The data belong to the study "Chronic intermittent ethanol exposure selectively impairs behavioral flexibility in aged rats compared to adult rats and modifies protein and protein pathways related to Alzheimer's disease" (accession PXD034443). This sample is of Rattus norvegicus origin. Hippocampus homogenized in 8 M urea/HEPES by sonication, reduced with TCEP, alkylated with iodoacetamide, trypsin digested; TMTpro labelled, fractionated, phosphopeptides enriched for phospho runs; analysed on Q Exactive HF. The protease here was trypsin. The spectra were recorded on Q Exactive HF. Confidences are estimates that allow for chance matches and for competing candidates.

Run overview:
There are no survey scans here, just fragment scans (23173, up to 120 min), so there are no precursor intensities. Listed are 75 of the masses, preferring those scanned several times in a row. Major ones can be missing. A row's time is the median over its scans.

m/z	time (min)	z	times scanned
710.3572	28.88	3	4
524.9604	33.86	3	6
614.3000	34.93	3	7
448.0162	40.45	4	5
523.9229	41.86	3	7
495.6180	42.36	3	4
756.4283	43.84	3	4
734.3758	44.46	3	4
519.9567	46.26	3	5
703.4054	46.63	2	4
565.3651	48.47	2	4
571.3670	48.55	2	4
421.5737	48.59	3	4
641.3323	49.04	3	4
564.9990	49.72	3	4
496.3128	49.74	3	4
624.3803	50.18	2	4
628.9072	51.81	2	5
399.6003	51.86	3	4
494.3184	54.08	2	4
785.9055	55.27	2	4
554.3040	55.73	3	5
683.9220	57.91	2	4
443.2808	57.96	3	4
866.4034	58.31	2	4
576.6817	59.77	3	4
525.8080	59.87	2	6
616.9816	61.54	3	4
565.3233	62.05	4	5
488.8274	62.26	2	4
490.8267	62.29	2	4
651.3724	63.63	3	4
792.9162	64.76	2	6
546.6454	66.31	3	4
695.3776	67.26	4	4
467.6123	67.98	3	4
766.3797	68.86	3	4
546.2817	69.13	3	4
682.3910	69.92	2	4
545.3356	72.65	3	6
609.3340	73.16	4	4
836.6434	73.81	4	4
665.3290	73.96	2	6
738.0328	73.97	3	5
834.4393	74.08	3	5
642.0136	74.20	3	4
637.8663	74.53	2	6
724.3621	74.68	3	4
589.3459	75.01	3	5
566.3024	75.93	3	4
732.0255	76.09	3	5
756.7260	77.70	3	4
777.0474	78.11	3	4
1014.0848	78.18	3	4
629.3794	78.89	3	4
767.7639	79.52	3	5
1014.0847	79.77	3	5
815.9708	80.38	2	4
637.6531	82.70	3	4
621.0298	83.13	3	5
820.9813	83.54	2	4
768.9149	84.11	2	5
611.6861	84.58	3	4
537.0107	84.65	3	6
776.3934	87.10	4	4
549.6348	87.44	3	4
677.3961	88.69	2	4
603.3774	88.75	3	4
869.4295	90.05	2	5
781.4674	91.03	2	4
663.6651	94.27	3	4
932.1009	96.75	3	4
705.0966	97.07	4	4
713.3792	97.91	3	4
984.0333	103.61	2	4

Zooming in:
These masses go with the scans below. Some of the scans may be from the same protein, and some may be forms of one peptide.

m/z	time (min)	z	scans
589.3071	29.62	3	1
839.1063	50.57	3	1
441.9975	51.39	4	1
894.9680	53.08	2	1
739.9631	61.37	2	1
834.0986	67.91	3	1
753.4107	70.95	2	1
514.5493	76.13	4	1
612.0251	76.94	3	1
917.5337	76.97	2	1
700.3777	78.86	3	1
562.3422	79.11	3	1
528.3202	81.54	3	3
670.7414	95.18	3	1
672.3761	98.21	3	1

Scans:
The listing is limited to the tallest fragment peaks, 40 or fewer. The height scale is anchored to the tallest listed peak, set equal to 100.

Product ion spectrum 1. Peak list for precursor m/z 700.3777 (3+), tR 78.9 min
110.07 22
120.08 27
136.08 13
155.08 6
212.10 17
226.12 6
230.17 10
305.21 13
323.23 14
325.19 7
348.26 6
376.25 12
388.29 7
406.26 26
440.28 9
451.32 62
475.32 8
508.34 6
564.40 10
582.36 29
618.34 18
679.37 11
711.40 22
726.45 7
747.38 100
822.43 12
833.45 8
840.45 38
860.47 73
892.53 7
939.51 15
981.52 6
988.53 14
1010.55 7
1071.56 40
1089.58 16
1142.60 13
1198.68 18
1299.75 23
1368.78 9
Best match: [TMTpro]-TPDELQTAVEEMK[TMTpro]
Conf.: almost certain
Protein: Dystrophin (Dmd, P11530)
Labelled peaks:
y(1): 451.32
y(2): 582.36
y(3): 711.40
y(4): 840.45
y(5): 939.51
y(6): 1010.55
b(1): 406.26
b(3): 618.34
b(4): 747.38
b(5): 860.47
b(6): 988.53
b(7): 1089.58
y(4)-H2O: 822.43
b(7)-H2O: 1071.56
b(8)-H2O: 1142.60
a(2): 475.32
tag ion: 305.21

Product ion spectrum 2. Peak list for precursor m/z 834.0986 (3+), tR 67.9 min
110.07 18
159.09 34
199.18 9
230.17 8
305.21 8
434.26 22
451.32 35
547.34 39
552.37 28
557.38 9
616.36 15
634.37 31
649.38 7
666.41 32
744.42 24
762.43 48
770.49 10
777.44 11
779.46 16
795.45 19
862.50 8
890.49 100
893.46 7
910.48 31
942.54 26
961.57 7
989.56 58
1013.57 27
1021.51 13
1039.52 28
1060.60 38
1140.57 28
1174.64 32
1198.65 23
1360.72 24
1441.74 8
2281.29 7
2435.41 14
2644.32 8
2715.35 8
Best match: [TMTpro]-EISQQVANWTEDENTK[TMTpro]
Conf.: almost certain
Protein: Polyamine oxidase (Paox, A0A8I6AEP5)
Labelled peaks:
y(1): 451.32
y(2): 552.37
y(3): 666.41
y(4): 795.45
y(5): 910.48
y(6): 1039.52
y(7): 1140.57
b(1): 434.26
b(2): 547.34
b(3): 634.37
b(4): 762.43
b(5): 890.49
b(6): 989.56
b(7): 1060.60
b(8): 1174.64
b(9): 1360.72
y(3)-NH3: 649.38
y(4)-H2O: 777.44
y(5)-NH3: 893.46
y(6)-H2O: 1021.51
b(3)-H2O: 616.36
b(4)-H2O: 744.42
a(5): 862.50
a(6): 961.57
imm W: 159.09
tag ion: 305.21

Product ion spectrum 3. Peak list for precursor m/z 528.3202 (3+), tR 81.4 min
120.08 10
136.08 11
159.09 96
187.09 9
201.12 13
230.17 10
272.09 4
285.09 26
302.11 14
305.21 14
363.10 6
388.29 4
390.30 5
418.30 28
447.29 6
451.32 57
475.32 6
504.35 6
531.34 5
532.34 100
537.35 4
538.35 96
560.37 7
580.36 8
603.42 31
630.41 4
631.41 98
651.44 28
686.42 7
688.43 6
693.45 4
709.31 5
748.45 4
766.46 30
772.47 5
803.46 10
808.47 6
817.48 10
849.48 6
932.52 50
Best match: [TMTpro]-LNVWDLSK[TMTpro]
Conf.: almost certain
Protein: Histone-binding protein RBBP7 (Rbbp7, Q71UF4)
Labelled peaks:
y(1): 451.32
y(2): 538.35
y(3): 651.44
y(4): 766.46
b(1): 418.30
b(2): 532.34
b(3): 631.41
b(5): 932.52
y(4)-H2O: 748.45
a(1): 390.30
a(2): 504.35
a(3): 603.42
internal LS: 201.12
internal WD: 302.11
imm W: 159.09
tag ion: 305.21

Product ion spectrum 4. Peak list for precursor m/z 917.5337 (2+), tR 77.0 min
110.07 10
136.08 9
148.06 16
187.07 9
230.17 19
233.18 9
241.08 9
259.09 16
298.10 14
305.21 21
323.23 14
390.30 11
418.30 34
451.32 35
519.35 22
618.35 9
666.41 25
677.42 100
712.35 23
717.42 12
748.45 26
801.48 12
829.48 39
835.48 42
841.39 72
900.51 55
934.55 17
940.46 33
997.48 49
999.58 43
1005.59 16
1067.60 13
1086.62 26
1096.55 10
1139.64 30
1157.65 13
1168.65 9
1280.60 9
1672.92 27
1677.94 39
Best match: [TMTpro]-LTFYAVSAPEK[TMTpro]
Conf.: almost certain
Protein: EFR3 homolog A (Efr3a, A0ABK0LXL3)
Labelled peaks:
y(1): 451.32
y(3): 677.42
y(4): 748.45
y(5): 835.48
y(6): 934.55
y(7): 1005.59
y(8): 1168.65
b(1): 418.30
b(2): 519.35
b(3): 666.41
b(4): 829.48
b(5): 900.51
b(6): 999.58
b(7): 1086.62
b(8): 1157.65
b(8)-H2O: 1139.64
a(1): 390.30
a(4): 801.48
imm Y: 136.08
tag ion: 305.21

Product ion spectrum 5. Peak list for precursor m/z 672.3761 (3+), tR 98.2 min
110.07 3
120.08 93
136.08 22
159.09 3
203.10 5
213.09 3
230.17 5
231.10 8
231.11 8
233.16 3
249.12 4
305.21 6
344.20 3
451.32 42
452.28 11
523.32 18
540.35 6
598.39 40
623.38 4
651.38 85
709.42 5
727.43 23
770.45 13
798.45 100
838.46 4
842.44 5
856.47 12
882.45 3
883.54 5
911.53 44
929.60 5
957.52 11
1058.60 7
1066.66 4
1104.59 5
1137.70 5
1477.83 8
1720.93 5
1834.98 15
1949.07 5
Best match: [TMTpro]-FAQFLFTEEFK[TMTpro]
Conf.: almost certain
Protein: LanC-like protein 3 (Lancl3, D3ZG98)
Labelled peaks:
y(1): 451.32
y(2): 598.39
y(3): 727.43
y(4): 856.47
y(5): 957.52
y(6): 1104.59
b(1): 452.28
b(2): 523.32
b(3): 651.38
b(4): 798.45
b(5): 911.53
b(6): 1058.60
y(3)-H2O: 709.42
y(4)-H2O: 838.46
a(3): 623.38
a(4): 770.45
a(5): 883.54
internal TE-CO: 203.10
internal TE-H2O: 213.09
internal TE: 231.10
internal FT-H2O: 231.11
internal FT: 249.12
imm F: 120.08
tag ion: 305.21

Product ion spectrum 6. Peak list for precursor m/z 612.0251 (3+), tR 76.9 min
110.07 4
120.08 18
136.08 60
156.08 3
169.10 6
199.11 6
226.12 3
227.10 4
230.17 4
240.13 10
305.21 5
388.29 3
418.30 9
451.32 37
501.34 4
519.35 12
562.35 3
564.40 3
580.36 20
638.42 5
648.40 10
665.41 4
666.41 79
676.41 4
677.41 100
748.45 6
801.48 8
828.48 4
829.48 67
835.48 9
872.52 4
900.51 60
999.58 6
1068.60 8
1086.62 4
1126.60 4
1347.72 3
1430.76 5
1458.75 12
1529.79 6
Same neutral mass as scan 4, at another charge and at about the same time. The peaks in common include scan 4's b(4), b(5), b(6), b(7), y(1), y(3), y(4) and y(5).
Best match: [TMTpro]-LTFYAVSAPEK[TMTpro]
Conf.: almost certain
Protein: EFR3 homolog A (Efr3a, A0ABK0LXL3)
Labelled peaks:
y(1): 451.32
y(2): 580.36
y(3): 677.41
y(4): 748.45
y(5): 835.48
b(1): 418.30
b(2): 519.35
b(3): 666.41
b(4): 829.48
b(5): 900.51
b(6): 999.58
b(7): 1086.62
y(2)-H2O: 562.35
b(2)-H2O: 501.34
b(3)-H2O: 648.40
b(7)-H2O: 1068.60
a(3): 638.42
a(4): 801.48
a(5): 872.52
internal AP: 169.10
internal PE-CO: 199.11
internal PE: 227.10
imm F: 120.08
imm Y: 136.08
tag ion: 305.21

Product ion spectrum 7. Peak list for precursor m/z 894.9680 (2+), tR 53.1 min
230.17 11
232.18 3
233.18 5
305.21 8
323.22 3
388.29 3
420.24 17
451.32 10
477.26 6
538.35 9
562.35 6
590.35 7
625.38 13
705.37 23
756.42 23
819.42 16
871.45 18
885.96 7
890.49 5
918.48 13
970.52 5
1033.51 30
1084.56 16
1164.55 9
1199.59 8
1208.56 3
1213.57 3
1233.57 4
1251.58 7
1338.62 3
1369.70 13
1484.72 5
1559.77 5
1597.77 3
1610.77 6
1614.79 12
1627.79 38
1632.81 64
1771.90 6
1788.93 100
Best match: [TMTpro]-DGIDNVDMSSK[TMTpro]
Conf.: almost certain
Protein: P-type phospholipid transporter (Abcb1a, A0A9K3Y745)
Labelled peaks:
y(1): 451.32
y(2): 538.35
y(3): 625.38
y(4): 756.42
y(5): 871.45
y(6): 970.52
y(7): 1084.56
y(8): 1199.59
y(10): 1369.70
b(1): 420.24
b(2): 477.26
b(3): 590.35
b(4): 705.37
b(5): 819.42
b(6): 918.48
b(7): 1033.51
b(8): 1164.55
b(9): 1251.58
b(10): 1338.62
b(9)-H2O: 1233.57
a(3): 562.35
a(6): 890.49
p-H2O 2+: 885.96
p: 1788.93
tag ion: 305.21

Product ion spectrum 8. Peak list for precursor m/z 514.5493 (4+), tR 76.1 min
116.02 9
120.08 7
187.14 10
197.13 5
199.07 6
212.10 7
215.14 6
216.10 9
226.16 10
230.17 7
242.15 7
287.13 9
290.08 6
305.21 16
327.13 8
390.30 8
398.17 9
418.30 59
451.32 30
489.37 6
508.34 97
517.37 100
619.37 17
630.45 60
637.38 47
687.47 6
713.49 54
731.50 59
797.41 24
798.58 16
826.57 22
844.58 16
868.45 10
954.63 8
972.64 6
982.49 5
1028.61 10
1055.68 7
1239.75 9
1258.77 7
Best match: [TMTpro]-LVLTLQTNAC[Carbamidomethyl]EGK[TMTpro]
Conf.: almost certain
Protein: Neuroendocrine convertase 2 (Pcsk2, P28841)
Labelled peaks:
y(1): 451.32
y(1) 2+: 226.16
y(2): 508.34
y(3): 637.38
y(4): 797.41
y(5): 868.45
y(6): 982.49
b(1): 418.30
b(2): 517.37
b(3): 630.45
b(4): 731.50
b(5): 844.58
b(6): 972.64
b(9): 1258.77
y(3)-H2O: 619.37
b(4)-H2O: 713.49
b(5)-H2O: 826.57
b(6)-H2O: 954.63
b(7)-H2O: 1055.68
a(1): 390.30
a(2): 489.37
internal LT-CO: 187.14
internal LT-H2O: 197.13
internal LT: 215.14
internal TN: 216.10
internal LQ: 242.15
internal TNA: 287.13
internal C[Carbamidomethyl]E: 290.08
tag ion: 305.21

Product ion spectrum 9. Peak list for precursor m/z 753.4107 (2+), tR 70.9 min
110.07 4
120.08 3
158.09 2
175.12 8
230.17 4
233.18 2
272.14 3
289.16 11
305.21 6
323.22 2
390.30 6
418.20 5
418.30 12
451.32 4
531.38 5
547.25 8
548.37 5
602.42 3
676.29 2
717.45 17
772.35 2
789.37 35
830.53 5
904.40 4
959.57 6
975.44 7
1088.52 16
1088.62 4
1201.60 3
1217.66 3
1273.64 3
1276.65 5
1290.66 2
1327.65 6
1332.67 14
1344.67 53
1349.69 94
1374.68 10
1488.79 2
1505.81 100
Best match: [TMTpro]-ILADLEEENR
Conf.: almost certain
Protein: Dystrophin (Dmd, P11530)
Labelled peaks:
y(1): 175.12
y(2): 289.16
y(3): 418.20
y(4): 547.25
y(5): 676.29
y(6): 789.37
y(7): 904.40
y(8): 975.44
y(9): 1088.52
b(1): 418.30
b(2): 531.38
b(3): 602.42
b(4): 717.45
b(5): 830.53
b(6): 959.57
b(7): 1088.62
b(8): 1217.66
y(1)-NH3: 158.09
y(2)-NH3: 272.14
y(6)-NH3: 772.35
a(1): 390.30
p: 1505.81
tag ion: 305.21

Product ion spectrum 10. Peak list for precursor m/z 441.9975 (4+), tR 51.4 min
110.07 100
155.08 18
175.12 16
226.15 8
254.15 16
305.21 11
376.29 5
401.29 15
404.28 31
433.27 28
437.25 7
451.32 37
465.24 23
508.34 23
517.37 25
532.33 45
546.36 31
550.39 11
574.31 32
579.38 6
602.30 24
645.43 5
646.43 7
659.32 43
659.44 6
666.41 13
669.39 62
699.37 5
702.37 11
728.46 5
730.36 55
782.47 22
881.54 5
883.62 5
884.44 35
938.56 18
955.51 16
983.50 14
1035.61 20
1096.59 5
Best match: [TMTpro]-C[Carbamidomethyl]HGAPGVIHMLLR
Conf.: almost certain
Protein: LanC-like protein 2 (Lancl2, F7EU69)
Labelled peaks:
y(1): 175.12
y(3): 401.29
y(4): 532.33
y(5): 669.39
y(6): 782.47
y(7): 881.54
y(8): 938.56
y(9): 1035.61
b(1): 465.24
b(2): 602.30
b(3): 659.32
b(4): 730.36
b(6): 884.44
b(7): 983.50
b(8): 1096.59
a(1): 437.25
a(2): 574.31
a(4): 702.37
a(7): 955.51
internal PG: 155.08
internal PGV: 254.15
imm H: 110.07
tag ion: 305.21

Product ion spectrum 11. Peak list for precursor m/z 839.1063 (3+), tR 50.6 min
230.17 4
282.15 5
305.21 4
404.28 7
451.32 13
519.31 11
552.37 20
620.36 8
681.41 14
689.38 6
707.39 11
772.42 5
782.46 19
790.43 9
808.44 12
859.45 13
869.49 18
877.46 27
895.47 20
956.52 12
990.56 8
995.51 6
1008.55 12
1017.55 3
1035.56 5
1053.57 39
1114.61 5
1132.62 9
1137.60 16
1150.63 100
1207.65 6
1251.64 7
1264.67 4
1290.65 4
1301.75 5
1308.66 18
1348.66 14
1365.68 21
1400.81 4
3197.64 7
Best match: [TMTpro]-VDTSTSLENGGPPSSTETK[TMTpro]
Conf.: almost certain
Protein: Clustered mitochondria protein homolog (Cluh, A0A0U1RRV5)
Labelled peaks:
y(1): 451.32
y(2): 552.37
y(3): 681.41
y(4): 782.46
y(5): 869.49
y(6): 956.52
y(7): 1053.57
y(8): 1150.63
y(9): 1207.65
y(10): 1264.67
b(1): 404.28
b(2): 519.31
b(3): 620.36
b(4): 707.39
b(5): 808.44
b(6): 895.47
b(7): 1008.55
b(8): 1137.60
b(9): 1251.64
b(10): 1308.66
b(11): 1365.68
y(7)-H2O: 1035.56
y(8)-H2O: 1132.62
b(4)-H2O: 689.38
b(5)-H2O: 790.43
b(6)-H2O: 877.46
b(10)-H2O: 1290.65
b(11)-NH3: 1348.66
internal PPS: 282.15
tag ion: 305.21

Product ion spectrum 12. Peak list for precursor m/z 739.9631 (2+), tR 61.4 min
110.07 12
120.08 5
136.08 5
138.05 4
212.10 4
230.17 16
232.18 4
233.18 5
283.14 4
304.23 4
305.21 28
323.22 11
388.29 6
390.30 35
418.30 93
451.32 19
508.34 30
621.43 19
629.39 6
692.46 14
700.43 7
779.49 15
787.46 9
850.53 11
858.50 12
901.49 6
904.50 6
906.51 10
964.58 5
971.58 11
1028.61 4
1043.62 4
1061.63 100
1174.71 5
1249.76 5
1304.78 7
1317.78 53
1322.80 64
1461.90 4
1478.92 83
Best match: [TMTpro]-LPNASALGK[TMTpro]
Conf.: almost certain
Protein: Putative GDP-L-fucose pyrophosphorylase (Fpgt, Q712G8)
Labelled peaks:
y(1): 451.32
y(2): 508.34
y(3): 621.43
y(4): 692.46
y(5): 779.49
y(6): 850.53
y(7): 964.58
y(8): 1061.63
b(1): 418.30
b(3): 629.39
b(4): 700.43
b(5): 787.46
b(6): 858.50
b(7): 971.58
b(8): 1028.61
y(8)-H2O: 1043.62
a(1): 390.30
p: 1478.92
internal PN: 212.10
internal PNA: 283.14
tag ion: 305.21

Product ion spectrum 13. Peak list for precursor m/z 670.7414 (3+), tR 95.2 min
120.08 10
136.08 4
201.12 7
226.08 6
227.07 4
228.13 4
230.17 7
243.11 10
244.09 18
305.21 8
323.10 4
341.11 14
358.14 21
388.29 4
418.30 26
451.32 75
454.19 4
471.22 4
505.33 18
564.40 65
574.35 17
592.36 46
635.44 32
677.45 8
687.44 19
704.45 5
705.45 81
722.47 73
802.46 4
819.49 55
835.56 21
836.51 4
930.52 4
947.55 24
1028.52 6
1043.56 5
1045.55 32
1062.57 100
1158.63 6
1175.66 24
Best match: [TMTpro]-LSSLNQDLLSALK[TMTpro]
Conf.: almost certain
Protein: Dystrophin (Dmd, P11530)
Labelled peaks:
y(1): 451.32
y(2): 564.40
y(3): 635.44
y(4): 722.47
y(5): 835.56
b(1): 418.30
b(2): 505.33
b(3): 592.36
b(4): 705.45
b(5): 819.49
b(6): 947.55
b(7): 1062.57
b(8): 1175.66
b(3)-H2O: 574.35
b(4)-H2O: 687.44
b(5)-NH3: 802.46
b(6)-NH3: 930.52
b(7)-NH3: 1045.55
b(8)-NH3: 1158.63
a(4): 677.45
internal SL: 201.12
internal LN: 228.13
internal NQ: 243.11
internal QD: 244.09
internal NQD: 358.14
internal LNQD: 471.22
tag ion: 305.21

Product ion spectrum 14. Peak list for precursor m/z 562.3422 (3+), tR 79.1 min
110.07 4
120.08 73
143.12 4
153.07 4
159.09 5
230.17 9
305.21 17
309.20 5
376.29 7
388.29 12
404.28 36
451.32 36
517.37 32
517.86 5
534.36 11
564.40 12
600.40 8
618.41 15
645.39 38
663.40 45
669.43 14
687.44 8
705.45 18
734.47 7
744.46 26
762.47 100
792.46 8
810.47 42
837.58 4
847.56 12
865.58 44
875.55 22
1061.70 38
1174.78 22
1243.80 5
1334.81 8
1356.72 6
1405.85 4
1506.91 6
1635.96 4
Best match: [TMTpro]-VLTSGIFET[Dehydrated]K[TMTpro]
Conf.: more likely than not
Runners-up: [TMTpro]-VLTSGIFE[Dehydrated]TK[TMTpro] - less likely
The peaks do not settle the modification site.
Protein: Guanine nucleotide-binding protein G(s) subunit alpha isoforms short (Gnas, P63095)
Labelled peaks, taking the likeliest candidate:
y(1): 451.32
y(2): 534.36
y(3): 663.40
y(4): 810.47
b(1): 404.28
b(2): 517.37
b(3): 618.41
b(4): 705.45
b(5): 762.47
b(6): 875.55
y(3)-H2O: 645.39
y(4)-H2O: 792.46
b(3)-H2O: 600.40
b(4)-H2O: 687.44
b(5)-H2O: 744.46
a(1): 376.29
a(5): 734.47
a(6): 847.56
imm F: 120.08
tag ion: 305.21

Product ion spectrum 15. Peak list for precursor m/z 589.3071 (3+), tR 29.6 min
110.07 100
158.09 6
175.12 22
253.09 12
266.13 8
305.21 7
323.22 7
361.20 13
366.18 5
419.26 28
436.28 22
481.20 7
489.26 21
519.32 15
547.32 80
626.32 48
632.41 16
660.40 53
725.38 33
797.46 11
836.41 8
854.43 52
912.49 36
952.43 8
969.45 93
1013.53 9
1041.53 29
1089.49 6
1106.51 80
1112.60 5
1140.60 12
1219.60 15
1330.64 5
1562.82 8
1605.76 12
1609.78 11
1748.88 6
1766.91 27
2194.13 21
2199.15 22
Best match: [TMTpro]-NQLHDEVHQWR
Conf.: almost certain
Protein: Neuroendocrine convertase 2 (Pcsk2, P28841)
Labelled peaks:
y(1): 175.12
y(2): 361.20
y(3): 489.26
y(4): 626.32
y(5): 725.38
y(6): 854.43
y(7): 969.45
y(8): 1106.51
y(9): 1219.60
b(1): 419.26
b(2): 547.32
b(3): 660.40
b(4): 797.46
b(5): 912.49
b(6): 1041.53
b(7): 1140.60
y(1)-NH3: 158.09
y(6)-H2O: 836.41
y(7)-NH3: 952.43
y(8)-NH3: 1089.49
y(10)-NH3: 1330.64
a(2): 519.32
a(3): 632.41
a(6): 1013.53
a(7): 1112.60
internal HD: 253.09
internal HQ: 266.13
internal LHD: 366.18
internal HDEV: 481.20
imm H: 110.07
tag ion: 305.21

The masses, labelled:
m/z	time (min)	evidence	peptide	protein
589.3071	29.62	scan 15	[TMTpro]-NQLHDEVHQWR	Pcsk2
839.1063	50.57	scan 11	[TMTpro]-VDTSTSLENGGPPSSTETK[TMTpro]	Cluh
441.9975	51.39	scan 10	[TMTpro]-C[Carbamidomethyl]HGAPGVIHMLLR	Lancl2
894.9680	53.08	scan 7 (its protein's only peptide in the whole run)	[TMTpro]-DGIDNVDMSSK[TMTpro]	Abcb1a (rests on one peptide)
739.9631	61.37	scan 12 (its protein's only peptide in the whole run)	[TMTpro]-LPNASALGK[TMTpro]	Fpgt (rests on one peptide)
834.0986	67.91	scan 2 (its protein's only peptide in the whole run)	[TMTpro]-EISQQVANWTEDENTK[TMTpro]	Paox (rests on one peptide)
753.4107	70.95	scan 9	[TMTpro]-ILADLEEENR	Dmd
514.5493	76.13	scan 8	[TMTpro]-LVLTLQTNAC[Carbamidomethyl]EGK[TMTpro]	Pcsk2
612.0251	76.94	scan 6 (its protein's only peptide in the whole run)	[TMTpro]-LTFYAVSAPEK[TMTpro]	Efr3a (rests on one peptide)
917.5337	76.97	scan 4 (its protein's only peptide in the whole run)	[TMTpro]-LTFYAVSAPEK[TMTpro]	Efr3a (rests on one peptide)
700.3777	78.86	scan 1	[TMTpro]-TPDELQTAVEEMK[TMTpro]	Dmd
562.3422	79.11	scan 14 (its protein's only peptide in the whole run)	[TMTpro]-VLTSGIFET[Dehydrated]K[TMTpro] (site uncertain)	Gnas (rests on one peptide)
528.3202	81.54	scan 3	[TMTpro]-LNVWDLSK[TMTpro]	Rbbp7
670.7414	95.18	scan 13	[TMTpro]-LSSLNQDLLSALK[TMTpro]	Dmd
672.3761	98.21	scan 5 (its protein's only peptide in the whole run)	[TMTpro]-FAQFLFTEEFK[TMTpro]	Lancl3 (rests on one peptide)

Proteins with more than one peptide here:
- Scans 1, 9 and 13: 3 peptides of Dystrophin (Dmd, P11530). These scans cover residues 621-633, 1190-1202 and 3501-3510 of its 3677 residues.
- Scans 8 and 15: 2 peptides of Neuroendocrine convertase 2 (Pcsk2, P28841). These scans cover residues 419-429 and 484-496 of its 637 residues.